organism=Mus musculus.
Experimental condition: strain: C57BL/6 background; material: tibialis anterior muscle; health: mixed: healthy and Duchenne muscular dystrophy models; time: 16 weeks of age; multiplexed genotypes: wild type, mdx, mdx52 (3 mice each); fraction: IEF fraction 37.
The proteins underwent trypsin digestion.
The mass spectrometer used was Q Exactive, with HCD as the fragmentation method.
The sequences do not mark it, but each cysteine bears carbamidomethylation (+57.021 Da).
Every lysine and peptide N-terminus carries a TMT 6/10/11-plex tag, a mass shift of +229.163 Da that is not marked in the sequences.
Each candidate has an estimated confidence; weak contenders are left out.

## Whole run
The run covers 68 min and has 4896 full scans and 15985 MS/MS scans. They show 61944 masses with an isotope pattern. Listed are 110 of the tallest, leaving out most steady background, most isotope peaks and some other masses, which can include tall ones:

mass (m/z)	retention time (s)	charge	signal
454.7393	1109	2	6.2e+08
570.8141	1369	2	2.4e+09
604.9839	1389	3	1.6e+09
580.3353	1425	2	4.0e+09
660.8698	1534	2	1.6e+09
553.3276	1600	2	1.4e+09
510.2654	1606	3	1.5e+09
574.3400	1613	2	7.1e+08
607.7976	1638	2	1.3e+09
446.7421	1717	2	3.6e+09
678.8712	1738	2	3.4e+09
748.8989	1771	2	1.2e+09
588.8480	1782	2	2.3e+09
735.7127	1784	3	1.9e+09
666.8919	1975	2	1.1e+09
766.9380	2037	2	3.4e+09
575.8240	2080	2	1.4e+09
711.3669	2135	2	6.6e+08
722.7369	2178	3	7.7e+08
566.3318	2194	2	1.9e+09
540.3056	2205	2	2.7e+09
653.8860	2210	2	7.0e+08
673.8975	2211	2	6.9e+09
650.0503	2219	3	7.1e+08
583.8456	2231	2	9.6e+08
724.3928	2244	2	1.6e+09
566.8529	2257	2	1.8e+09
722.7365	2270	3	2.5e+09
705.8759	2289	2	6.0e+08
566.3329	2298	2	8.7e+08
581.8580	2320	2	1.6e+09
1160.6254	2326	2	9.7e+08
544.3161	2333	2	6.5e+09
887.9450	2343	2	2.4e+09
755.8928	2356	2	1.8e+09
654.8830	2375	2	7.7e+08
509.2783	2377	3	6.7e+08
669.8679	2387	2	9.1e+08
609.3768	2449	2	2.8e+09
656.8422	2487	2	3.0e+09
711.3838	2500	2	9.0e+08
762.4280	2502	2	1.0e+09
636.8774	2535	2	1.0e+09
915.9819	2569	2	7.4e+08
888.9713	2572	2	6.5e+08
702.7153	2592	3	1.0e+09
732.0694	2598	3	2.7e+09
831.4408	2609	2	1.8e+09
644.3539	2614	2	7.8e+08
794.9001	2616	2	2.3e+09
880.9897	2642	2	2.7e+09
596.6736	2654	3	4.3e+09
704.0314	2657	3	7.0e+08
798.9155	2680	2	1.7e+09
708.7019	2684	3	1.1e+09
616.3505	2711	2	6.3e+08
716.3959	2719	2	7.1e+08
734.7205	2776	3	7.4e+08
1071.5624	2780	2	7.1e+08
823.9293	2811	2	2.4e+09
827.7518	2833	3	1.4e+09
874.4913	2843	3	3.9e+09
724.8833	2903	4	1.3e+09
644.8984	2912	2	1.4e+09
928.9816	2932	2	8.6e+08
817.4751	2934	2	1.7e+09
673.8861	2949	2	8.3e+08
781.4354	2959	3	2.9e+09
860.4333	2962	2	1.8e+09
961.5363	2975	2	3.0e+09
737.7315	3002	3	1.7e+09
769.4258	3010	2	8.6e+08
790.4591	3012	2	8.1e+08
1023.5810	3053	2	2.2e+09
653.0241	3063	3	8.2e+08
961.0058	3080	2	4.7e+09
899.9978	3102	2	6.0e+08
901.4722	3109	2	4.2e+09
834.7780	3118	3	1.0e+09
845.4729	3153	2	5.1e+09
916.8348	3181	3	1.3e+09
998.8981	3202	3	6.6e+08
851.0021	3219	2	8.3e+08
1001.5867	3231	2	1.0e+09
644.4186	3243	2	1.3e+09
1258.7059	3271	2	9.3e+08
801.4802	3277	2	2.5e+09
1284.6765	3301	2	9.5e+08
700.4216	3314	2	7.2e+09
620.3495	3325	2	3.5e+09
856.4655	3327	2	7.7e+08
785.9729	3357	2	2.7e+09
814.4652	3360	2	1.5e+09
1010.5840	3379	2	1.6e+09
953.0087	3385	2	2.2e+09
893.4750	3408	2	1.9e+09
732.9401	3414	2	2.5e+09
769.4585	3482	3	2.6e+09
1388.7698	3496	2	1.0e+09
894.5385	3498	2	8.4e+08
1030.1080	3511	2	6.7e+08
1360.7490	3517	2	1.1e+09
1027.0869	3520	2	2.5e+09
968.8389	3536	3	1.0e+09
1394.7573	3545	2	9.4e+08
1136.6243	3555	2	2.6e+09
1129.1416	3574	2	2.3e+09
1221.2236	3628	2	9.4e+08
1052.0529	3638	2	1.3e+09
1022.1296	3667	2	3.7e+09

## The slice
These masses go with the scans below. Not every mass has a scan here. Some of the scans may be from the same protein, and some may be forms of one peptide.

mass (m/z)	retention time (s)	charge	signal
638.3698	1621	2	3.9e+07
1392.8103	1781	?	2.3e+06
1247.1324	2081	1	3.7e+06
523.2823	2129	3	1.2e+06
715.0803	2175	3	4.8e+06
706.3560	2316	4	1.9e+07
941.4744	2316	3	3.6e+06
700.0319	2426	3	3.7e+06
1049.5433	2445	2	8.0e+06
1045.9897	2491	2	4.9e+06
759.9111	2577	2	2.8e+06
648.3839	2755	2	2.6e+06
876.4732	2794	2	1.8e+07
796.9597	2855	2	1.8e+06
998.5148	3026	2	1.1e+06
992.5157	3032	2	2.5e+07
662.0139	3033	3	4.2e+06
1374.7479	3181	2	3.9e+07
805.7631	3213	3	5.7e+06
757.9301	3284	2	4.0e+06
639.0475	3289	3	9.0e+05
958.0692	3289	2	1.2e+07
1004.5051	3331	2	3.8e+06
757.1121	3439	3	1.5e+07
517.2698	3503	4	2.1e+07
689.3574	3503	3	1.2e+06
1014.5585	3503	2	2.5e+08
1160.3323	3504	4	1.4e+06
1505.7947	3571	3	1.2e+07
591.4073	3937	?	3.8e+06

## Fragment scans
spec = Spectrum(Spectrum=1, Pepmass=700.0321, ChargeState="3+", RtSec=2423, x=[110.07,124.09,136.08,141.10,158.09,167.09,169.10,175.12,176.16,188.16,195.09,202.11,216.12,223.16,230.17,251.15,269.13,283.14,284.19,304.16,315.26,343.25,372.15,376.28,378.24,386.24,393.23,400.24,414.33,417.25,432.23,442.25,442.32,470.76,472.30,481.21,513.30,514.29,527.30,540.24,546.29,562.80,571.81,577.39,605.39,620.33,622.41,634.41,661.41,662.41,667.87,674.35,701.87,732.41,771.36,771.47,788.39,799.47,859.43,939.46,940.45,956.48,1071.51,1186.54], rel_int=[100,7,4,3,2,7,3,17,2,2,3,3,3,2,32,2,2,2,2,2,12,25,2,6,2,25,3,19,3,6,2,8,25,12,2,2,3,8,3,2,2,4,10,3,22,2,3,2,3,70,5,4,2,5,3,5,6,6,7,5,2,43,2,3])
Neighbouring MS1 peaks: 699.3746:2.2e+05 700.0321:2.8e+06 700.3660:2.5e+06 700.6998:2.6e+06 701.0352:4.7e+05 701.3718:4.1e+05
Match: IVYGHLDDPANQEIER
Assignment confidence: very high, 99%
Other contenders: none close
Source protein: Aconitate hydratase, mitochondrial (Aco2, Q99KI0)
What each peak is: 110.07 [Imm-H], 136.08 [Imm-Y], 141.10 [internal PA-CO], 158.09 [y1-NH3+], 167.09 [internal GH-CO], 169.10 [internal PA], 175.12 [y1+], 195.09 [internal GH], 223.16 [internal HL-CO], 230.17 [cleaved tag], 251.15 [internal HL], 283.14 [internal PAN], 304.16 [y2+], 315.26 [a1+], 343.25 [b1+], 372.15 [internal NQE], 400.24 [b5++], 414.33 [a2+], 417.25 [y3+], 442.32 [b2+], 481.21 [internal HLDD], 514.29 [b7++], 540.24 [internal PANQE], 546.29 [y4+], 562.80 [b8-H2O++], 571.81 [b8++], 577.39 [a3+], 605.39 [b3+], 620.33 [b9++], 634.41 [a4+], 662.41 [b4+], 674.35 [y5+], 771.36 [y6-NH3+], 771.47 [a5+], 788.39 [y6+], 799.47 [b5+], 859.43 [y7+], 939.46 [y8-NH3+], 956.48 [y8+], 1071.51 [y9+], 1186.54 [y10+]

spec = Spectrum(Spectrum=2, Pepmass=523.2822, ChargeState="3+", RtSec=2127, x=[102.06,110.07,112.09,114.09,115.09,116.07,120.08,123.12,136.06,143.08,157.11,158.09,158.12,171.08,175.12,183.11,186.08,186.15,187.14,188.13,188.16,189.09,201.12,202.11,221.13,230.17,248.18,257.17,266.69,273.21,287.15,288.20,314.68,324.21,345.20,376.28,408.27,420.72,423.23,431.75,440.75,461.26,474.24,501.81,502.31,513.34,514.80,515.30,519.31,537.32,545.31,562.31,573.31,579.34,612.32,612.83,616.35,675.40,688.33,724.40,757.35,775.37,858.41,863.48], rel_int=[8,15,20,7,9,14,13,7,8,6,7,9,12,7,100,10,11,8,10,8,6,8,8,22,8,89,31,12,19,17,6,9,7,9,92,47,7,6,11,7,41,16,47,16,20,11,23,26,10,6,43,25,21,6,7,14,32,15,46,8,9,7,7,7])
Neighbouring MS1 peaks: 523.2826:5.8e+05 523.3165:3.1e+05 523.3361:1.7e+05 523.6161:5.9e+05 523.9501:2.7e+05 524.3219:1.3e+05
Match: N[+0.9840]EVDSTLTFRR
Assignment confidence: very high, 99%
Other contenders: none close
Source protein: Succinate dehydrogenase [ubiquinone] iron-sulfur subunit, mitochondrial (Sdhb, Q9CQA3)
What each peak is: 102.06 [Imm-E], 112.09 [Imm-R-NH3], 120.08 [Imm-F], 157.11 [y1-H2O+], 158.09 [y1-NH3+], 171.08 [internal ST-H2O], 175.12 [y1+], 189.09 [internal ST], 230.17 [cleaved tag], 345.20 [b1+], 431.75 [y7-H2O++], 440.75 [y7++], 461.26 [y3-NH3+], 474.24 [b2+], 545.31 [a3+], 562.31 [y4-NH3+], 573.31 [b3+], 579.34 [y4+], 612.32 [y10++], 675.40 [y5-NH3+], 688.33 [b4+], 757.35 [b5-H2O+], 775.37 [b5+], 858.41 [b6-H2O+], 863.48 [y7-NH3+]

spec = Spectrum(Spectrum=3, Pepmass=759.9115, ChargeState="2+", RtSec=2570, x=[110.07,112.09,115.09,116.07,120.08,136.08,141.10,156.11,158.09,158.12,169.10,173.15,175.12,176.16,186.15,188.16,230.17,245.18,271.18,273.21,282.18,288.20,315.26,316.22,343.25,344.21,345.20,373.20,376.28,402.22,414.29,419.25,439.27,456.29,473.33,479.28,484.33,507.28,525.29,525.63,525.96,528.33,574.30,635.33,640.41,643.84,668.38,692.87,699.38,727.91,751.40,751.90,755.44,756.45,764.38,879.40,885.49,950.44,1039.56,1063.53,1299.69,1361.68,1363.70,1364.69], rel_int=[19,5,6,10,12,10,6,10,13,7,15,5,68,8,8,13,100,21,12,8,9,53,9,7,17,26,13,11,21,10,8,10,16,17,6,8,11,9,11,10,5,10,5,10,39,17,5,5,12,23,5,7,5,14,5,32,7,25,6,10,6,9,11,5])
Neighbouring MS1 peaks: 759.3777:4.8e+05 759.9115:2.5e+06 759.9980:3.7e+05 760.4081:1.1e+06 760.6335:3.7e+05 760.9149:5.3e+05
Match: NYQEDAIPALR
Assignment confidence: very high, 99%
Other contenders: none close
Source protein: Phosphatidylinositol N-acetylglucosaminyltransferase subunit P (Pigp, Q9JHG1)
What each peak is: 112.09 [Imm-R-NH3], 136.08 [Imm-Y], 141.10 [internal PA-CO], 158.09 [y1-NH3+], 169.10 [internal PA], 175.12 [y1+], 230.17 [cleaved tag], 271.18 [y2-NH3+], 282.18 [internal AIP], 288.20 [y2+], 316.22 [a1+], 344.21 [b1+], 439.27 [y4-NH3+], 456.29 [y4+], 479.28 [a2+], 507.28 [b2+], 635.33 [b3+], 640.41 [y6+], 751.40 [p-NH3++], 751.90 [p-NH3++ M+1], 755.44 [y7+], 764.38 [b4+], 879.40 [b5+], 950.44 [b6+], 1063.53 [b7+]

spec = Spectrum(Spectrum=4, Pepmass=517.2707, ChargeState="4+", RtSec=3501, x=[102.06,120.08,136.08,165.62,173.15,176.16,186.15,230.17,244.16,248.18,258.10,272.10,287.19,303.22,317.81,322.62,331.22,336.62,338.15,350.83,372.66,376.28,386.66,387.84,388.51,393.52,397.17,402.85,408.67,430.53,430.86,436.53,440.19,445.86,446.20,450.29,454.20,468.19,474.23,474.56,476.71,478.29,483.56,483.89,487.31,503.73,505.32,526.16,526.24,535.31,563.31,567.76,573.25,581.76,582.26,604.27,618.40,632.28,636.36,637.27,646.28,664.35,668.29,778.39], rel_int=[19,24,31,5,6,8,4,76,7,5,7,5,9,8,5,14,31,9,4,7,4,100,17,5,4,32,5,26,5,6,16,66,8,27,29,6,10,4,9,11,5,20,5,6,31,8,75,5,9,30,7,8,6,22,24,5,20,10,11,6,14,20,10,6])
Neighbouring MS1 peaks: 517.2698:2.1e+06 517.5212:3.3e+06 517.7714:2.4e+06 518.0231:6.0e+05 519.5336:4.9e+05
Match: TFGENYVQELLEK with a potassium ion in place of a proton (+37.956 Da) (unlocalised)
Assignment confidence: high, 90%
Other contenders: none close
Source protein: Pyridoxal phosphate homeostasis protein (Plpbp, Q9Z2Y8)
What each peak is: 102.06 [Imm-E], 120.08 [Imm-F], 136.08 [Imm-Y], 230.17 [cleaved tag], 244.16 [y2-H2O++], 303.22 [a1+], 331.22 [b1+], 376.28 [y1+], 450.29 [a2+], 478.29 [b2+], 487.31 [y2-H2O+], 505.32 [y2+], 535.31 [b3+], 563.31 [y7++], 618.40 [y3+], 636.36 [a4+], 664.35 [b4+], 778.39 [b5+]

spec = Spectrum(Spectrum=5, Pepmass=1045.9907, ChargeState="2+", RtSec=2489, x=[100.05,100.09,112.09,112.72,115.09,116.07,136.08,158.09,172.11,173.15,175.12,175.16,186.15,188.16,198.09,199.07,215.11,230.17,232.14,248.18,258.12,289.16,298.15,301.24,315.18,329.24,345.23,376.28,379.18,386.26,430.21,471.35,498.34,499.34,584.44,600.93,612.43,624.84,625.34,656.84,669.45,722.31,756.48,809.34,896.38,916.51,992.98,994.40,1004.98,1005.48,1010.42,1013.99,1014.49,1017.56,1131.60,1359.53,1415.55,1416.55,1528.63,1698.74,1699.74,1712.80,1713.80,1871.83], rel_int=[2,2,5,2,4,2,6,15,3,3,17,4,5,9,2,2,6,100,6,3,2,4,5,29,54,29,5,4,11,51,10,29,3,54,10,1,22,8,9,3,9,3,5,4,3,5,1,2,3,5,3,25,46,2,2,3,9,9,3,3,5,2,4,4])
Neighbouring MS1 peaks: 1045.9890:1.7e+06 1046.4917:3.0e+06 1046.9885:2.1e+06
Match: VGLIGSCTNSSYEDM[+15.9949]GR
Assignment confidence: very high, 99%
Other contenders: none close
Source protein: Aconitate hydratase, mitochondrial (Aco2, Q99KI0)
What each peak is: 112.09 [Imm-R-NH3], 136.08 [Imm-Y], 158.09 [y1-NH3+], 175.12 [y1+], 215.11 [y2-NH3+], 230.17 [cleaved tag], 232.14 [y2+], 301.24 [a1+], 315.18 [y3-CH4SO+], 329.24 [b1+], 379.18 [y3+], 386.26 [b2+], 430.21 [y4-CH4SO+], 471.35 [a3+], 499.34 [b3+], 584.44 [a4+], 612.43 [b4+], 669.45 [b5+], 722.31 [y6-CH4SO+], 756.48 [b6+], 809.34 [y7-CH4SO+], 896.38 [y8-CH4SO+], 916.51 [b7+], 1010.42 [y9-CH4SO+], 1013.99 [p-CH4SO++], 1014.49 [p-CH4SO++ M+1], 1017.56 [b8+], 1131.60 [b9+], 1415.55 [y13-CH4SO+], 1416.55 [y13-CH4SO+ M+1], 1528.63 [y14-CH4SO+], 1698.74 [y16-CH4SO+], 1699.74 [y16-CH4SO+ M+1], 1712.80 [b14+]

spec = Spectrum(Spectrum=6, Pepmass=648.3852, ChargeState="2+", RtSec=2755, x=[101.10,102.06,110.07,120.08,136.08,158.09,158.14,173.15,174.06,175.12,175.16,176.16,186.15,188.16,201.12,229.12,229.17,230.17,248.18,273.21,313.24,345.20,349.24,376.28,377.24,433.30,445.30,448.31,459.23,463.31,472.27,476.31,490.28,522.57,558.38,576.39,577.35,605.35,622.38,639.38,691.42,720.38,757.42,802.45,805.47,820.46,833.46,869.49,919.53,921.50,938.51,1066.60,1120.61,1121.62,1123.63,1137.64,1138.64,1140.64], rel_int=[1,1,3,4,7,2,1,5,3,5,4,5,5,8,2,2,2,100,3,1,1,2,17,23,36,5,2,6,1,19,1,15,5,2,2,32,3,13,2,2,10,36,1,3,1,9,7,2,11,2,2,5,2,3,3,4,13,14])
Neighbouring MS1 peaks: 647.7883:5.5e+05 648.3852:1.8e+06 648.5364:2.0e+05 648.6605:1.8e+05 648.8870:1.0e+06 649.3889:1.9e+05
Match: FVQ[+0.9840]DLSK
Assignment confidence: very high, 99%
Other contenders: none close
Source protein: UTP--glucose-1-phosphate uridylyltransferase (Ugp2, Q91ZJ5)
What each peak is: 120.08 [Imm-F], 201.12 [internal LS], 229.12 [internal VQ[+0.9840]], 230.17 [cleaved tag], 349.24 [a1+], 376.28 [y1+], 377.24 [b1+], 445.30 [y2-H2O+], 448.31 [a2+], 463.31 [y2+], 476.31 [b2+], 558.38 [y3-H2O+], 576.39 [y3+], 577.35 [a3+], 605.35 [b3+], 639.38 [p-H2O++], 691.42 [y4+], 720.38 [b4+], 802.45 [y5-H2O+], 805.47 [a5+], 820.46 [y5+], 833.46 [b5+], 919.53 [y6+]

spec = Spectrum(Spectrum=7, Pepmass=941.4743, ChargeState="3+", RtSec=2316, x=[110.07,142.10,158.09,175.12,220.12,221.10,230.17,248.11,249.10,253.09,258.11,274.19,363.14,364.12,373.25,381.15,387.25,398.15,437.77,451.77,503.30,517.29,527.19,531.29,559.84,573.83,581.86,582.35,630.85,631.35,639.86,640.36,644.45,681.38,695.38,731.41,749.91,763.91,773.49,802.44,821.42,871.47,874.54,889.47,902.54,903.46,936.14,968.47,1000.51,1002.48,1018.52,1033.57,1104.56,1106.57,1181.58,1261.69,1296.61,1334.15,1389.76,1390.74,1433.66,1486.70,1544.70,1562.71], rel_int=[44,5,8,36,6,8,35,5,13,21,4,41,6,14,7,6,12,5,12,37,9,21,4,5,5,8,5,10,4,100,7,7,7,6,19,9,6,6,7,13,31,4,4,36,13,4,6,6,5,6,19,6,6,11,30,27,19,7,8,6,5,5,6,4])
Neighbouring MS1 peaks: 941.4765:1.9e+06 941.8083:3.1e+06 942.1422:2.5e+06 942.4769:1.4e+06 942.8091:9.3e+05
Match: GKEEMLN[+0.9840]QHDYESASLQEVR
Assignment confidence: very high, 99%
Other contenders: none close
Source protein: Alpha-actinin-3 (Actn3, O88990)
What each peak is: 110.07 [Imm-H], 158.09 [y1-NH3+], 175.12 [y1+], 230.17 [cleaved tag], 253.09 [internal HD], 258.11 [internal QE], 274.19 [y2+], 381.15 [internal N[+0.9840]QH], 387.25 [b3++], 451.77 [b4++], 517.29 [b5++], 531.29 [y4+], 573.83 [b6++], 631.35 [b7++], 644.45 [b2+], 695.38 [b8++], 731.41 [y6+], 763.91 [b9++], 773.49 [b3+], 802.44 [y7+], 821.42 [b10++], 871.47 [y8-H2O+], 874.54 [a4+], 889.47 [y8+], 902.54 [b4+], 1000.51 [y9-H2O+], 1002.48 [b13-NH3++], 1018.52 [y9+], 1033.57 [b5+], 1181.58 [y10+], 1261.69 [b7+], 1296.61 [y11+], 1433.66 [y12+], 1544.70 [y13-NH3+]

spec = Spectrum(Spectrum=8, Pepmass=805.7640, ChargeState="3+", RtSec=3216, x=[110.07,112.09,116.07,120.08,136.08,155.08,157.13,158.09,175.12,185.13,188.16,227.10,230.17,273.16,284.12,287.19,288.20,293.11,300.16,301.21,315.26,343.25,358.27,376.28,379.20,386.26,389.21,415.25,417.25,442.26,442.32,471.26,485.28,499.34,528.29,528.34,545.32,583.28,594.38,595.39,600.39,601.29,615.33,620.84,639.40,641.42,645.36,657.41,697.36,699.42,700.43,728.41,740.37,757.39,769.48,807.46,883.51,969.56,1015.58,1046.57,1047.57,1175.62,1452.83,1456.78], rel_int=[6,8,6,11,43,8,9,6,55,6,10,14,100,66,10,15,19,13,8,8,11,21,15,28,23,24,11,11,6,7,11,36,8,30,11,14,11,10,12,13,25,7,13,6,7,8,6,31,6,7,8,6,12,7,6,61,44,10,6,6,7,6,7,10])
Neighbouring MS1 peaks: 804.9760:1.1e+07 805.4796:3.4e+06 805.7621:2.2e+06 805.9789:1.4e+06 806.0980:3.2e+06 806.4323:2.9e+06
Match: GVLTGPEYEALDALPDAE[+14.0157]RR
Assignment confidence: moderate, 80%
Other contenders: GVLTGPEYEALDALPDAER[+14.0157]R, very low, 10%
Positional isomers that this scan does not fully resolve.
Source protein: Nucleolar protein 3 (Nol3, Q9D1X0)
What each peak is under the best match: 112.09 [Imm-R-NH3], 136.08 [Imm-Y], 155.08 [internal GP], 157.13 [internal AL-CO], 158.09 [y1-NH3+], 175.12 [y1+], 185.13 [internal AL], 227.10 [internal PE], 230.17 [cleaved tag], 273.16 [y4++], 284.12 [internal GPE], 287.19 [b1+], 293.11 [internal EY], 300.16 [internal ALD], 358.27 [a2+], 379.20 [y6++], 386.26 [b2+], 471.26 [y8++], 499.34 [b3+], 528.29 [y4-NH3+], 545.32 [y4+], 583.28 [internal PDAE[+14.0157]R], 600.39 [b4+], 620.84 [y11++], 639.40 [b5-H2O+], 657.41 [b5+], 740.37 [y6-NH3+], 757.39 [y6+], 883.51 [b7+], 1046.57 [b8+], 1047.57 [b8+ M+1], 1175.62 [b9+]

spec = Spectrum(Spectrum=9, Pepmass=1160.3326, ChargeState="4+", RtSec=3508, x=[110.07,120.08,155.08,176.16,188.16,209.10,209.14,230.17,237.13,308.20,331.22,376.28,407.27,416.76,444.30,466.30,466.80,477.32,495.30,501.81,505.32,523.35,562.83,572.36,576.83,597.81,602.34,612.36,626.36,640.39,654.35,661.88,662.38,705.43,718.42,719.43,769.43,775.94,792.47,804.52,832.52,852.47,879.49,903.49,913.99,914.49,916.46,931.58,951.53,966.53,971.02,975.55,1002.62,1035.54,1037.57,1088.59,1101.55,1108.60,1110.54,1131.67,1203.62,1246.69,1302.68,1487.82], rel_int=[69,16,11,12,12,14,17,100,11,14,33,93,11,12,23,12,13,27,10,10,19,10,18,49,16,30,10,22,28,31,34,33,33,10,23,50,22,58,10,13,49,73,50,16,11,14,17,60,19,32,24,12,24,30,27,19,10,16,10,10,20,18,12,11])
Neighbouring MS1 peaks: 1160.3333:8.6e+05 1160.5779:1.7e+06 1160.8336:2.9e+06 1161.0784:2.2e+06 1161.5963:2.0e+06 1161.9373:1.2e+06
Match: TLQFIVAEDGSCGM[+15.9949]VYEHAAAEGPPIVALVDHVM[+15.9949]EYTK
Assignment confidence: high, 90%
Other contenders: none close
Source protein: Carnitine O-acetyltransferase (Crat, P47934)
What each peak is: 110.07 [Imm-H], 120.08 [Imm-F], 230.17 [cleaved tag], 308.20 [internal PPI], 331.22 [b1+], 376.28 [y1+], 407.27 [internal PPIV], 444.30 [b2+], 477.32 [y2+], 572.36 [b3+], 640.39 [y3+], 719.43 [b4+], 769.43 [y4+], 804.52 [a5+], 832.52 [b5+], 852.47 [y5-CH4SO+], 916.46 [y5+], 931.58 [b6+], 951.53 [y6-CH4SO+], 1002.62 [b7+], 1088.59 [y7-CH4SO+], 1131.67 [b8+], 1203.62 [y8-CH4SO+], 1246.69 [b9+], 1302.68 [y22-H2O++]

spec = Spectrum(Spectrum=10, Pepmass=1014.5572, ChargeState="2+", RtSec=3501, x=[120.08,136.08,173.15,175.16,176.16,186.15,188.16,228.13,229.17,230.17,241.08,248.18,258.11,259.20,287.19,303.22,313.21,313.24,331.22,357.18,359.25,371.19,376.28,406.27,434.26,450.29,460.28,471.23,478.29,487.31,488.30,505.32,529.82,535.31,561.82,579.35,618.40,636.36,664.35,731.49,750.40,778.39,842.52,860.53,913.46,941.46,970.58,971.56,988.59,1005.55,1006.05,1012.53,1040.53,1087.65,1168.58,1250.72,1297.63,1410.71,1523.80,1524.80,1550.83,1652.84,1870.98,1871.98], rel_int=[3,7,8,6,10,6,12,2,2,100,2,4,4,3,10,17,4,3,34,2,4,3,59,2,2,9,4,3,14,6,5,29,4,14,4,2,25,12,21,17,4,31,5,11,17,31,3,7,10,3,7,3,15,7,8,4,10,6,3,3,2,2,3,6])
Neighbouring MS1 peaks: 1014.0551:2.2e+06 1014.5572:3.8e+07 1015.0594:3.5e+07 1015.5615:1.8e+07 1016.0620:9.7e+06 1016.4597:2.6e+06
Against scan 4, the neutral mass is about 37.95 Da lighter. The peaks in common include scan 4's b1+, b2+, b3+, b4+, b5+, y1+, y2+ and y3+.
Match: TFGENYVQELLEK
Assignment confidence: very high, 99%
Other contenders: none close
Source protein: Pyridoxal phosphate homeostasis protein (Plpbp, Q9Z2Y8)
What each peak is: 120.08 [Imm-F], 136.08 [Imm-Y], 228.13 [internal VQ], 230.17 [cleaved tag], 258.11 [internal QE], 303.22 [a1+], 331.22 [b1+], 357.18 [internal VQE], 359.25 [y1-NH3+], 371.19 [internal QEL], 376.28 [y1+], 450.29 [a2+], 460.28 [b2-H2O+], 478.29 [b2+], 487.31 [y2-H2O+], 488.30 [y2-NH3+], 505.32 [y2+], 535.31 [b3+], 618.40 [y3+], 636.36 [a4+], 664.35 [b4+], 731.49 [y4+], 750.40 [a5+], 778.39 [b5+], 842.52 [y5-H2O+], 860.53 [y5+], 913.46 [a6+], 941.46 [b6+], 970.58 [y6-H2O+], 971.56 [y6-NH3+], 988.59 [y6+], 1005.55 [p-H2O++], 1006.05 [p-NH3++], 1012.53 [a7+], 1040.53 [b7+], 1087.65 [y7+], 1168.58 [b8+], 1250.72 [y8+], 1297.63 [b9+], 1410.71 [b10+], 1523.80 [b11+], 1524.80 [b11+ M+1], 1550.83 [y11+], 1652.84 [b12+]

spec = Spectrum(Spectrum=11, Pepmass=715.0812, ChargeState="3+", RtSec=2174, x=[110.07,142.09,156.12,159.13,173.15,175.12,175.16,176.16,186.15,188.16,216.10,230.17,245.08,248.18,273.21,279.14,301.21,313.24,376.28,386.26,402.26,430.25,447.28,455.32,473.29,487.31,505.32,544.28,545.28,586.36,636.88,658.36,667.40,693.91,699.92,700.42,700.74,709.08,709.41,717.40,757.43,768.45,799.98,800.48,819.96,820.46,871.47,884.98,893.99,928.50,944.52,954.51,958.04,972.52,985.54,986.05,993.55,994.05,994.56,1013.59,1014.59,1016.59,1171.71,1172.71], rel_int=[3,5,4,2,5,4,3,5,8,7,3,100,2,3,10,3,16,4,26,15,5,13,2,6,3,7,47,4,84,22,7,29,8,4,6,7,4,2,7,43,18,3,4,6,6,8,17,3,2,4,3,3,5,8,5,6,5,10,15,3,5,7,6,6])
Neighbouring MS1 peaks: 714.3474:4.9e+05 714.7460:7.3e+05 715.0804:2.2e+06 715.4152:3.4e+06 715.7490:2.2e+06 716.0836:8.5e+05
Match: AEDIVNTPKPDEK
Assignment confidence: very high, 99%
Other contenders: none close
Source protein: Alpha-actinin-3 (Actn3, O88990)
What each peak is: 216.10 [internal NT], 230.17 [cleaved tag], 245.08 [internal ED], 273.21 [a1+], 301.21 [b1+], 376.28 [y1+], 402.26 [a2+], 430.25 [b2+], 455.32 [internal PK], 487.31 [y2-H2O+], 505.32 [y2+], 545.28 [b3+], 586.36 [y6++], 636.88 [y7++], 658.36 [b4+], 667.40 [internal PKPD], 693.91 [y8++], 709.08 [p-H2O+++], 709.41 [p-NH3+++], 717.40 [y4+], 757.43 [b5+], 799.98 [y10++], 800.48 [y10++ M+1], 819.96 [b11++], 820.46 [b11++ M+1], 871.47 [b6+], 944.52 [a7+], 954.51 [b7-H2O+], 972.52 [b7+], 1171.71 [y6+], 1172.71 [y6+ M+1]

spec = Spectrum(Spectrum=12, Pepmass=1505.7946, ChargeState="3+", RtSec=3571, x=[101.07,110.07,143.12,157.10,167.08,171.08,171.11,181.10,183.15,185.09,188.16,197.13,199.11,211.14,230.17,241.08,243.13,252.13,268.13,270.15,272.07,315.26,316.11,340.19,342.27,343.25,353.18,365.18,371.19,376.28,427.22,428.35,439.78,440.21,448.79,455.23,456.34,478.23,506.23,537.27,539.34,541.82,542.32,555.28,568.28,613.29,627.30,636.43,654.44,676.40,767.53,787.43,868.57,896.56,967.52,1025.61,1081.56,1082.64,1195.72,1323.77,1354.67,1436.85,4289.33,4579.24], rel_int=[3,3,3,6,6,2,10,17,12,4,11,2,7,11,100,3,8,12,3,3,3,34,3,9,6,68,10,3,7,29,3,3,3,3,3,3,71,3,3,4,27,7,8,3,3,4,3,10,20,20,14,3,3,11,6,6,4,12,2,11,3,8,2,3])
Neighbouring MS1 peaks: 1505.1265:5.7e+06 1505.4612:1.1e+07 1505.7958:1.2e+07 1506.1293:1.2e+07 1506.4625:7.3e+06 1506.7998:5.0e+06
Match: IIPTLEEGLQLPSPTATSQLPLESDAVECLNYQHYK with an M+2 precursor
Assignment confidence: high, 90%
Other contenders: none close
Source protein: Heterogeneous nuclear ribonucleoprotein K (Hnrnpk, P61979)
What each peak is: 101.07 [Imm-Q], 110.07 [Imm-H], 143.12 [internal GL-CO], 157.10 [internal PS-CO], 167.08 [internal PS-H2O], 171.11 [internal GL], 181.10 [internal PT-H2O], 183.15 [internal IP-CO], 185.09 [internal PS], 199.11 [internal PT], 211.14 [internal IP], 230.17 [cleaved tag], 243.13 [internal LE], 252.13 [internal PTA-H2O], 270.15 [internal PTA], 315.26 [a1+], 316.11 [internal EEG], 340.19 [internal PLE], 343.25 [b1+], 371.19 [internal PTAT], 376.28 [y1+], 427.22 [internal PLES], 428.35 [a2+], 456.34 [b2+], 539.34 [y2+], 555.28 [internal PSPTAT], 613.29 [internal PLESDA], 627.30 [internal PTLEEG], 636.43 [b4-H2O+], 654.44 [b4+], 676.40 [y3+], 767.53 [b5+], 787.43 [y4-NH3+], 868.57 [a6+], 896.56 [b6+], 967.52 [y5+], 1025.61 [b7+], 1081.56 [y6+], 1082.64 [b8+], 1195.72 [b9+], 1323.77 [b10+], 1354.67 [y8+], 1436.85 [b11+]

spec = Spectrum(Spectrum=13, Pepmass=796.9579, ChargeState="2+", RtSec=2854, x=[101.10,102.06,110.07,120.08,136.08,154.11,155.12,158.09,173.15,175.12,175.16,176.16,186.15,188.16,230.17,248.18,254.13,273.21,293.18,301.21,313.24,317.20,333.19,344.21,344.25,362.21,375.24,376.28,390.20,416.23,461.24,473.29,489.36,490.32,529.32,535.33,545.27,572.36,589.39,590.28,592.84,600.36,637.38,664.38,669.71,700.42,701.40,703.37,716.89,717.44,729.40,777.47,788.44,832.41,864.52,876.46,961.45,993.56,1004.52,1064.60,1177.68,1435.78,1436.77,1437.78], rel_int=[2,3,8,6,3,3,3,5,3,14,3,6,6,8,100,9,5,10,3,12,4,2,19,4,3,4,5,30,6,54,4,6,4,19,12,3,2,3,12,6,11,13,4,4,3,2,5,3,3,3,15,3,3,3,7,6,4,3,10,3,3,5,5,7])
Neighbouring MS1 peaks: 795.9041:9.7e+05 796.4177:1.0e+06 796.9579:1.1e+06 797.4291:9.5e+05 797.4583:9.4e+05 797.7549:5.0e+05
Match: ADIAEFQVNK
Assignment confidence: moderate, 75%
Other contenders: none of these, very low, 25%
What each peak is: 102.06 [Imm-E], 120.08 [Imm-F], 230.17 [cleaved tag], 273.21 [a1+], 301.21 [b1+], 376.28 [y1+], 416.23 [b2+], 461.24 [internal IAEF], 473.29 [y2-NH3+], 490.32 [y2+], 529.32 [b3+], 572.36 [y3-NH3+], 589.39 [y3+], 600.36 [b4+], 700.42 [y4-NH3+], 701.40 [a5+], 717.44 [y4+], 729.40 [b5+], 788.44 [p-NH3++], 864.52 [y5+], 876.46 [b6+], 993.56 [y6+], 1004.52 [b7+], 1064.60 [y7+], 1177.68 [y8+]

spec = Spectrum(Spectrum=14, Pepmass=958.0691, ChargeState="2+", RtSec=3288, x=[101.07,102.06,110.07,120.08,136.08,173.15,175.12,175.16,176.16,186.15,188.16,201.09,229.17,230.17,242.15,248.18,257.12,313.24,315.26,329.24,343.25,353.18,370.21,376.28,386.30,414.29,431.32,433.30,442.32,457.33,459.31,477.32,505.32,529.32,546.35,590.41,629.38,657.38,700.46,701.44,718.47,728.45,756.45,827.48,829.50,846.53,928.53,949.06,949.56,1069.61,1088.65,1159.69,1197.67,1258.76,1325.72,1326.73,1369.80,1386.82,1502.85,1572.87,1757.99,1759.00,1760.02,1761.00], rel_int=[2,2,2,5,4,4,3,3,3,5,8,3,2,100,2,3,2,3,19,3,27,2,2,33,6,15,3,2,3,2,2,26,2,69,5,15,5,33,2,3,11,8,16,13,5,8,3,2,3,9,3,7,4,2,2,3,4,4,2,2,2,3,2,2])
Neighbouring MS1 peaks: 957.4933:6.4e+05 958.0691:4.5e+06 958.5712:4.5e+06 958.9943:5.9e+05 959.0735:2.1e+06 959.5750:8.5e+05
Match: LADQVAEIQQLTK
Assignment confidence: very high, 99%
Other contenders: none close
Source protein: Rho guanine nucleotide exchange factor 10-like protein (Arhgef10l, A2AWP8)
What each peak is: 101.07 [Imm-Q], 102.06 [Imm-E], 201.09 [internal AE], 230.17 [cleaved tag], 242.15 [internal IQ], 257.12 [internal QQ], 315.26 [a1+], 343.25 [b1+], 370.21 [internal IQQ], 376.28 [y1+], 386.30 [a2+], 414.29 [b2+], 459.31 [y2-H2O+], 477.32 [y2+], 529.32 [b3+], 590.41 [y3+], 629.38 [a4+], 657.38 [b4+], 700.46 [y4-H2O+], 701.44 [y4-NH3+], 718.47 [y4+], 728.45 [a5+], 756.45 [b5+], 827.48 [b6+], 829.50 [y5-NH3+], 846.53 [y5+], 949.06 [p-H2O++], 949.56 [p-NH3++], 1069.61 [b8+], 1088.65 [y7+], 1159.69 [y8+], 1197.67 [b9+], 1258.76 [y9+], 1325.72 [b10+], 1369.80 [y10-NH3+], 1386.82 [y10+], 1572.87 [y12+]

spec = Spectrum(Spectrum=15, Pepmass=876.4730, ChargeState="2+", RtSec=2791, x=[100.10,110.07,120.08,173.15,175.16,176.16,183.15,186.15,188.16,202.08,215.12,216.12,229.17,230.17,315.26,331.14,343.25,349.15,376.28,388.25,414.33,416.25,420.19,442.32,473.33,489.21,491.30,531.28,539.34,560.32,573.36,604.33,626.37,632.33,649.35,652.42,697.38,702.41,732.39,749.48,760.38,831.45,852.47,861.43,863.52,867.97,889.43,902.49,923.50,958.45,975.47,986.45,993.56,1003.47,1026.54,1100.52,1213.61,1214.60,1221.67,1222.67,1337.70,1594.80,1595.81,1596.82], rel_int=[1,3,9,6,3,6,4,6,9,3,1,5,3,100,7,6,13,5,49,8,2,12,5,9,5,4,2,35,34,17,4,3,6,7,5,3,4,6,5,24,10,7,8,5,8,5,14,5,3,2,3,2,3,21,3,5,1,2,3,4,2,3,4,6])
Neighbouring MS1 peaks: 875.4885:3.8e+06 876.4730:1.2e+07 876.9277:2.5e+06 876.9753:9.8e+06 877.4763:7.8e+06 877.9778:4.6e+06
Match: WDTQENPIYK
Assignment confidence: very high, 99%
Other contenders: none close
Source protein: Isoform 2 of Integrin beta-1 (Itgb1, P09055-2)
What each peak is: 230.17 [cleaved tag], 376.28 [y1+], 388.25 [a1+], 416.25 [b1+], 531.28 [b2+], 539.34 [y2+], 604.33 [a3+], 632.33 [b3+], 652.42 [y3+], 732.39 [a4+], 749.48 [y4+], 760.38 [b4+], 861.43 [a5+], 863.52 [y5+], 867.97 [p-NH3++], 889.43 [b5+], 975.47 [a6+], 986.45 [b6-NH3+], 1003.47 [b6+], 1100.52 [b7+], 1213.61 [b8+], 1221.67 [y8+], 1222.67 [y8+ M+1]

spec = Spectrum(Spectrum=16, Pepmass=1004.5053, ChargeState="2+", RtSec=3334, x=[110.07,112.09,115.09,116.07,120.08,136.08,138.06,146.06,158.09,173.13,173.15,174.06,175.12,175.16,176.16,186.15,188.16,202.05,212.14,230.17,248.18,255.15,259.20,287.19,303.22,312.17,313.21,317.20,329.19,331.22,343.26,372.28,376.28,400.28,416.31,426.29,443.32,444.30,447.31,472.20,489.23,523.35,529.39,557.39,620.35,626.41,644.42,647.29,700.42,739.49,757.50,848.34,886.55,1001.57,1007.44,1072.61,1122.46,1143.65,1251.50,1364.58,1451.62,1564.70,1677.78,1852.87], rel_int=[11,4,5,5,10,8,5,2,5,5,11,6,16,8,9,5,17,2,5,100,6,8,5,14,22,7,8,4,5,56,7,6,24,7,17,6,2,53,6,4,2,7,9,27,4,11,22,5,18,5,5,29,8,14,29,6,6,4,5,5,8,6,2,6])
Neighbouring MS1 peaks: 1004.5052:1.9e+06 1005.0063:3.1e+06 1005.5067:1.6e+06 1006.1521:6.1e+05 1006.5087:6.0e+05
Match: TLLSLEDAAW[+31.9898]ASCGPR
Assignment confidence: high, 90%
Other contenders: none close
Source protein: Rho guanine nucleotide exchange factor 10-like protein (Arhgef10l, A2AWP8)
What each peak is: 112.09 [Imm-R-NH3], 158.09 [y1-NH3+], 175.12 [y1+], 230.17 [cleaved tag], 255.15 [y2-NH3+], 303.22 [a1+], 312.17 [y3-NH3+], 329.19 [y3+], 331.22 [b1+], 416.31 [a2+], 426.29 [b2-H2O+], 444.30 [b2+], 472.20 [y4-NH3+], 489.23 [y4+], 529.39 [a3+], 557.39 [b3+], 626.41 [b4-H2O+], 644.42 [b4+], 647.29 [y6+], 739.49 [b5-H2O+], 757.50 [b5+], 848.34 [y7-NH3+], 886.55 [b6+], 1001.57 [b7+], 1007.44 [y9+], 1072.61 [b8+], 1122.46 [y10+], 1143.65 [b9+], 1251.50 [y11+], 1364.58 [y12+], 1451.62 [y13+], 1564.70 [y14+], 1677.78 [y15+]

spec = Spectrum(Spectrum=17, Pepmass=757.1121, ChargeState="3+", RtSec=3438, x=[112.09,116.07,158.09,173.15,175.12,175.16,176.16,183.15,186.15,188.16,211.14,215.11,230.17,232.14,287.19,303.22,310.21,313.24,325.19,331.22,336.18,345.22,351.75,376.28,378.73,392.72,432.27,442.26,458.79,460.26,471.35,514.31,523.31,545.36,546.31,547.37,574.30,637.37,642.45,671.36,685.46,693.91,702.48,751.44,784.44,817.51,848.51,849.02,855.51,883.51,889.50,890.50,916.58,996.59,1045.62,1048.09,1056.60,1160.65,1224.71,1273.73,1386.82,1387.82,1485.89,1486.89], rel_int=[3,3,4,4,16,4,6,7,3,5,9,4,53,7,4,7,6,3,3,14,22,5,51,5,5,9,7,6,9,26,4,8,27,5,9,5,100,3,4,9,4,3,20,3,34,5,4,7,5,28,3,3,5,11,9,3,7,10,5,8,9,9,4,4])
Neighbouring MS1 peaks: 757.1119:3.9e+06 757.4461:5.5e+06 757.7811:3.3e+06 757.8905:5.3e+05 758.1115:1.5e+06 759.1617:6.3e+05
Match: TENPLVLIDEVDKIGR
Assignment confidence: very high, 99%
Other contenders: none close
Source protein: Lon protease homolog, mitochondrial (Lonp1, Q8CGK3)
What each peak is: 112.09 [Imm-R-NH3], 158.09 [y1-NH3+], 175.12 [y1+], 183.15 [internal PL-CO], 211.14 [internal PL], 215.11 [y2-NH3+], 230.17 [cleaved tag], 232.14 [y2+], 303.22 [a1+], 310.21 [internal PLV], 325.19 [internal NPL], 331.22 [b1+], 345.22 [y3+], 351.75 [y4++], 432.27 [a2+], 458.79 [y6++], 460.26 [b2+], 471.35 [internal KI], 514.31 [y7-H2O++], 523.31 [y7++], 546.31 [a3+], 574.30 [b3+], 637.37 [y9++], 671.36 [b4+], 685.46 [y4-NH3+], 693.91 [y10++], 702.48 [y4+], 751.44 [p-NH3+++], 784.44 [b5+], 817.51 [y5+], 848.51 [y13++], 849.02 [y13++ M+1], 855.51 [a6+], 883.51 [b6+], 916.58 [y6+], 996.59 [b7+], 1045.62 [y7+], 1160.65 [y8+], 1224.71 [b9+], 1273.73 [y9+], 1386.82 [y10+], 1387.82 [y10+ M+1], 1485.89 [y11+], 1486.89 [y11+ M+1]

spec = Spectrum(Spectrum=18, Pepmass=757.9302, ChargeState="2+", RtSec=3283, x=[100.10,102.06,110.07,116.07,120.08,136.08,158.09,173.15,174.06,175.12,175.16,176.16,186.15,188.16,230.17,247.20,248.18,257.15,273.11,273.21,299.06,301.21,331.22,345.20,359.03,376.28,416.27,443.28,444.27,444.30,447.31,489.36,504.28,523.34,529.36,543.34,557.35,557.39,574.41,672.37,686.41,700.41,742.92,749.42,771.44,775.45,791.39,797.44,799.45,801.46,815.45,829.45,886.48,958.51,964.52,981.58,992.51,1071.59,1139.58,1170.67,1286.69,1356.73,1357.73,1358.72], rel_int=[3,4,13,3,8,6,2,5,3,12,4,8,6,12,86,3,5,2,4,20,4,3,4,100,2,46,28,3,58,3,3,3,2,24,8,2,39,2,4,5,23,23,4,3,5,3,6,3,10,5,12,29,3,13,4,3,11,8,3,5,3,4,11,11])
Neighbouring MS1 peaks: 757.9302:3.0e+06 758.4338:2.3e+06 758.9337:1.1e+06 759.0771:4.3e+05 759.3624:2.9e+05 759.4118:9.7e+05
Match: DVIE[+14.0157]EYFK
Assignment confidence: high, 90%
Other contenders: none close
Source protein: Small ribosomal subunit protein eS12 (Rps12, P63323)
What each peak is: 102.06 [Imm-E], 120.08 [Imm-F], 136.08 [Imm-Y], 230.17 [cleaved tag], 257.15 [internal IE[+14.0157]], 273.11 [internal E[+14.0157]E], 345.20 [b1+], 376.28 [y1+], 416.27 [a2+], 444.27 [b2+], 523.34 [y2+], 529.36 [a3+], 557.35 [b3+], 686.41 [y3+], 700.41 [b4+], 749.42 [p-NH3++], 797.44 [y4-H2O+], 801.46 [a5+], 815.45 [y4+], 829.45 [b5+], 958.51 [y5+], 964.52 [a6+], 992.51 [b6+], 1071.59 [y6+], 1139.58 [b7+], 1170.67 [y7+]

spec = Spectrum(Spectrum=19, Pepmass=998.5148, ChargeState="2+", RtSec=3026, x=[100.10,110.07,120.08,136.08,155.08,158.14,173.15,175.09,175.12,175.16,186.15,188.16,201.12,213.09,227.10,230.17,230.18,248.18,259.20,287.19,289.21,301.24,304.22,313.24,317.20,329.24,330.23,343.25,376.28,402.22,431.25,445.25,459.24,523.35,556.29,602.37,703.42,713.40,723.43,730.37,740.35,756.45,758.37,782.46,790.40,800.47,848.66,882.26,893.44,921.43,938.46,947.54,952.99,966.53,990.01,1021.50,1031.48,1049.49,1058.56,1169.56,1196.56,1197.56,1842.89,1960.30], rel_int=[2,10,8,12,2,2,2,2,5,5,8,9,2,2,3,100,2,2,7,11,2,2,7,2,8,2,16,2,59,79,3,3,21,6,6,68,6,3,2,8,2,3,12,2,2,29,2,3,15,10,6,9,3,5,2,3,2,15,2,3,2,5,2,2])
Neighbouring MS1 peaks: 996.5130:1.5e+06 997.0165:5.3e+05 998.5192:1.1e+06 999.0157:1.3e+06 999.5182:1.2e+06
Match: GDGPW[+15.9949]YQFPTPEK
Assignment confidence: moderate, 75%
Other contenders: none of these, very low, 25%
Source protein: NADH dehydrogenase [ubiquinone] 1 beta subcomplex subunit 5, mitochondrial (Ndufb5, Q9CQH3), if the peptide is right
What each peak is: 120.08 [Imm-F], 136.08 [Imm-Y], 155.08 [internal GP], 227.10 [internal PE], 230.17 [cleaved tag], 259.20 [a1+], 287.19 [b1+], 376.28 [y1+], 402.22 [b2+], 431.25 [a3+], 459.24 [b3+], 556.29 [b4+], 602.37 [y3+], 703.42 [y4+], 730.37 [a5+], 740.35 [b5-H2O+], 758.37 [b5+], 782.46 [y5-H2O+], 800.47 [y5+], 893.44 [a6+], 921.43 [b6+], 947.54 [y6+], 990.01 [p-NH3++], 1021.50 [a7+], 1031.48 [b7-H2O+], 1049.49 [b7+], 1058.56 [y7-NH3+], 1196.56 [b8+]

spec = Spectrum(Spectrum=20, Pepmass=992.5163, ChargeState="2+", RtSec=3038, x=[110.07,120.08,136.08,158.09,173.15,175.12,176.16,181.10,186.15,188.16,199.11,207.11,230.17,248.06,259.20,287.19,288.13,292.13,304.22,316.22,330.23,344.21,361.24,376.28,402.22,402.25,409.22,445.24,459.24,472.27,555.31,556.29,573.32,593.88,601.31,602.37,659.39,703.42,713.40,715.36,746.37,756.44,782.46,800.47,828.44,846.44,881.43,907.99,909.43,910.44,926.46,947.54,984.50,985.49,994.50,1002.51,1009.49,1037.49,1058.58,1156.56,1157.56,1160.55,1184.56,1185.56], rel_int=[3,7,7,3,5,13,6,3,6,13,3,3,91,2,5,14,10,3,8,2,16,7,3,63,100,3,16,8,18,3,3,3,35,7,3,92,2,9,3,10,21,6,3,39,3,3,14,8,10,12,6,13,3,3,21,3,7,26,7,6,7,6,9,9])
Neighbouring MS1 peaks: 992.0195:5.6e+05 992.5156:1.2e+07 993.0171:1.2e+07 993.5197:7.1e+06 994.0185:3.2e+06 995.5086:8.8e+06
Match: GDGPW[+3.9949]YQFPTPEK
Assignment confidence: high, 90%
Other contenders: none close
Source protein: NADH dehydrogenase [ubiquinone] 1 beta subcomplex subunit 5, mitochondrial (Ndufb5, Q9CQH3)
What each peak is: 120.08 [Imm-F], 136.08 [Imm-Y], 181.10 [internal PT-H2O], 199.11 [internal PT], 230.17 [cleaved tag], 259.20 [a1+], 287.19 [b1+], 288.13 [internal PW[+3.9949]], 292.13 [internal YQ], 376.28 [y1+], 402.22 [b2+], 459.24 [b3+], 556.29 [b4+], 602.37 [y3+], 703.42 [y4+], 746.37 [b5+], 782.46 [y5-H2O+], 800.47 [y5+], 881.43 [a6+], 909.43 [b6+], 910.44 [b6+ M+1], 947.54 [y6+], 1009.49 [a7+], 1037.49 [b7+], 1058.58 [y7-NH3+], 1156.56 [a8+], 1157.56 [a8+ M+1], 1184.56 [b8+], 1185.56 [b8+ M+1]

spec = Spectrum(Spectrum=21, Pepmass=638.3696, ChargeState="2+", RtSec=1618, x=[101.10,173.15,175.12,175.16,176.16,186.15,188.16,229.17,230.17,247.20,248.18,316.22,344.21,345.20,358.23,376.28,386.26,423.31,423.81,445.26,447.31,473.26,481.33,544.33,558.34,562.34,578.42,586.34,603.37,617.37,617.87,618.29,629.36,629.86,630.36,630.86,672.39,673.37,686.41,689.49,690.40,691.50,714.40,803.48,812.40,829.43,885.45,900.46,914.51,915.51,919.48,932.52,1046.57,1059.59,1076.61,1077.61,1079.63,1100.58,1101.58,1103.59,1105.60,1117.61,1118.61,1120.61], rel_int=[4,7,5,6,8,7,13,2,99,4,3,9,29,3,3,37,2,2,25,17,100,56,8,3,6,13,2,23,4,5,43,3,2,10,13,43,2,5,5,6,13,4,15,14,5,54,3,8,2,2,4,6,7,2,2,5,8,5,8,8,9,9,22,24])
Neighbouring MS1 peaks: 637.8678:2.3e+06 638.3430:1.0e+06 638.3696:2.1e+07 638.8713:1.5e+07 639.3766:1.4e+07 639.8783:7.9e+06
Match: NELQDAK
Assignment confidence: very high, 99%
Other contenders: none close
Source protein: Talin-2 (Tln2, Q71LX4)
What each peak is: 230.17 [cleaved tag], 316.22 [a1+], 344.21 [b1+], 376.28 [y1+], 445.26 [a2+], 447.31 [y2+], 473.26 [b2+], 544.33 [y3-H2O+], 558.34 [a3+], 562.34 [y3+], 586.34 [b3+], 629.36 [p-H2O++], 629.86 [p-NH3++], 630.36 [p-NH3++ M+1], 672.39 [y4-H2O+], 673.37 [y4-NH3+], 686.41 [a4+], 690.40 [y4+], 714.40 [b4+], 803.48 [y5+], 812.40 [b5-NH3+], 829.43 [b5+], 900.46 [b6+], 914.51 [y6-H2O+], 915.51 [y6-NH3+], 932.52 [y6+]

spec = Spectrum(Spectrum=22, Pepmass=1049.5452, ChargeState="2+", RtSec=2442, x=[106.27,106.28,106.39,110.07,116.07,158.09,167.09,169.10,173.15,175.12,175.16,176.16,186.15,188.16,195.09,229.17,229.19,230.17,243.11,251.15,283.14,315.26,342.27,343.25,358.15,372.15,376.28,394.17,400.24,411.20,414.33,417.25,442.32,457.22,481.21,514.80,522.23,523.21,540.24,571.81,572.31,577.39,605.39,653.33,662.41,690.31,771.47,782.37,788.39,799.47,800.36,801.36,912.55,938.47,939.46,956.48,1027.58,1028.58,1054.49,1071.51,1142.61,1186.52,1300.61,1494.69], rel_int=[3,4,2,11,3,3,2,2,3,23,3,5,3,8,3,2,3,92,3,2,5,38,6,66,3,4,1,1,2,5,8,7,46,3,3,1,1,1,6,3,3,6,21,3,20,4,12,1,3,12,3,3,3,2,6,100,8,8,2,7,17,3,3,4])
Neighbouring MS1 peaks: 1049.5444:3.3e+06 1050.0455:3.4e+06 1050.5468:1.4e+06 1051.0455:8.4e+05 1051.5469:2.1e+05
The same neutral mass as scan 1, in a different charge state and at about the same time. Recurring here: scan 1's b5+, b8++, y1+, y3+, y6+, y8+, y9+ and y10+.
Match: IVYGHLDDPANQEIER
Assignment confidence: very high, 99%
Other contenders: none close
Source protein: Aconitate hydratase, mitochondrial (Aco2, Q99KI0)
What each peak is: 110.07 [Imm-H], 158.09 [y1-NH3+], 167.09 [internal GH-CO], 169.10 [internal PA], 175.12 [y1+], 195.09 [internal GH], 230.17 [cleaved tag], 243.11 [internal NQ], 251.15 [internal HL], 283.14 [internal PAN], 315.26 [a1+], 343.25 [b1+], 358.15 [internal YGH], 372.15 [internal NQE], 411.20 [internal PANQ], 414.33 [a2+], 417.25 [y3+], 442.32 [b2+], 457.22 [internal VYGH], 481.21 [internal HLDD], 540.24 [internal PANQE], 571.81 [b8++], 572.31 [b8++ M+1], 577.39 [a3+], 605.39 [b3+], 653.33 [internal PANQEI], 662.41 [b4+], 771.47 [a5+], 788.39 [y6+], 799.47 [b5+], 912.55 [b6+], 938.47 [y8-H2O+], 939.46 [y8-NH3+], 956.48 [y8+], 1027.58 [b7+], 1028.58 [b7+ M+1], 1054.49 [y9-NH3+], 1071.51 [y9+], 1142.61 [b8+], 1186.52 [y10+]

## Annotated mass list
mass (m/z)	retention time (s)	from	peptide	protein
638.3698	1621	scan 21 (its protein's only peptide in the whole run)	NELQDAK	Tln2 (rests on one peptide)
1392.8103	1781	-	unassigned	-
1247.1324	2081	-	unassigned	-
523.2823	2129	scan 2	N[+0.9840]EVDSTLTFRR	Sdhb
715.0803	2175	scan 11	AEDIVNTPKPDEK	Actn3
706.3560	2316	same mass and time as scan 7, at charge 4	GKEEMLN[+0.9840]QHDYESASLQEVR	Actn3
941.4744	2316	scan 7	GKEEMLN[+0.9840]QHDYESASLQEVR	Actn3
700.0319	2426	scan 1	IVYGHLDDPANQEIER	Aco2
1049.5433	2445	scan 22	IVYGHLDDPANQEIER	Aco2
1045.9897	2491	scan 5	VGLIGSCTNSSYEDM[+15.9949]GR	Aco2
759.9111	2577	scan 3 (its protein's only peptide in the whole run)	NYQEDAIPALR	Pigp (rests on one peptide)
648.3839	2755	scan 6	FVQ[+0.9840]DLSK	Ugp2
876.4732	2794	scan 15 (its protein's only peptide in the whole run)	WDTQENPIYK	Itgb1 (rests on one peptide)
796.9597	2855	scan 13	ADIAEFQVNK (uncertain)	-
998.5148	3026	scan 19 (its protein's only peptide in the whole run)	GDGPW[+15.9949]YQFPTPEK (uncertain)	Ndufb5, if the peptide is right (rests on one peptide)
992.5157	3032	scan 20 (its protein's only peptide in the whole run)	GDGPW[+3.9949]YQFPTPEK	Ndufb5 (rests on one peptide)
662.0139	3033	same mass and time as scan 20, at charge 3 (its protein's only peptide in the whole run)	GDGPW[+3.9949]YQFPTPEK	Ndufb5 (rests on one peptide)
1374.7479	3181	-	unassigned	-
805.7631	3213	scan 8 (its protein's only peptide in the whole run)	GVLTGPEYEALDALPDAE[+14.0157]RR (site uncertain)	Nol3 (rests on one peptide)
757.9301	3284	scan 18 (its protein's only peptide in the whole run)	DVIE[+14.0157]EYFK	Rps12 (rests on one peptide)
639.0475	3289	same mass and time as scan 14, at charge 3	LADQVAEIQQLTK	Arhgef10l
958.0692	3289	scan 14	LADQVAEIQQLTK	Arhgef10l
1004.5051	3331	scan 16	TLLSLEDAAW[+31.9898]ASCGPR	Arhgef10l
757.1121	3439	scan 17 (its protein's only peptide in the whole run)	TENPLVLIDEVDKIGR	Lonp1 (rests on one peptide)
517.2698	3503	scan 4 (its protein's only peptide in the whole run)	TFGENYVQELLEK with a potassium ion in place of a proton (+37.956 Da); the site is not settled	Plpbp (rests on one peptide)
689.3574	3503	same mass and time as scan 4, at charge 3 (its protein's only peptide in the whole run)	TFGENYVQELLEK and a potassium ion in place of a proton (+37.956 Da), position not fixed by the fragments	Plpbp (rests on one peptide)
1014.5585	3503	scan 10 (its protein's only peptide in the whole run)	TFGENYVQELLEK	Plpbp (rests on one peptide)
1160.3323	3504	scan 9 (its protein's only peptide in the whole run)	TLQFIVAEDGSCGM[+15.9949]VYEHAAAEGPPIVALVDHVM[+15.9949]EYTK	Crat (rests on one peptide)
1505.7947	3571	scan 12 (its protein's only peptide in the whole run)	IIPTLEEGLQLPSPTATSQLPLESDAVECLNYQHYK with an M+2 precursor	Hnrnpk (rests on one peptide)
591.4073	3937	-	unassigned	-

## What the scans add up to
- Scans 1, 5 and 22: 2 peptides of Aconitate hydratase, mitochondrial (Aco2, Q99KI0). These scans cover residues 69-84 and 379-395 of its 780 residues.
- Scans 7 and 11: 2 peptides of Alpha-actinin-3 (Actn3, O88990). These scans cover residues 237-249 and 425-444 of its 900 residues.
- Scans 14 and 16: 2 peptides of Rho guanine nucleotide exchange factor 10-like protein (Arhgef10l, A2AWP8). These scans cover residues 504-516 and 974-989 of its 1280 residues.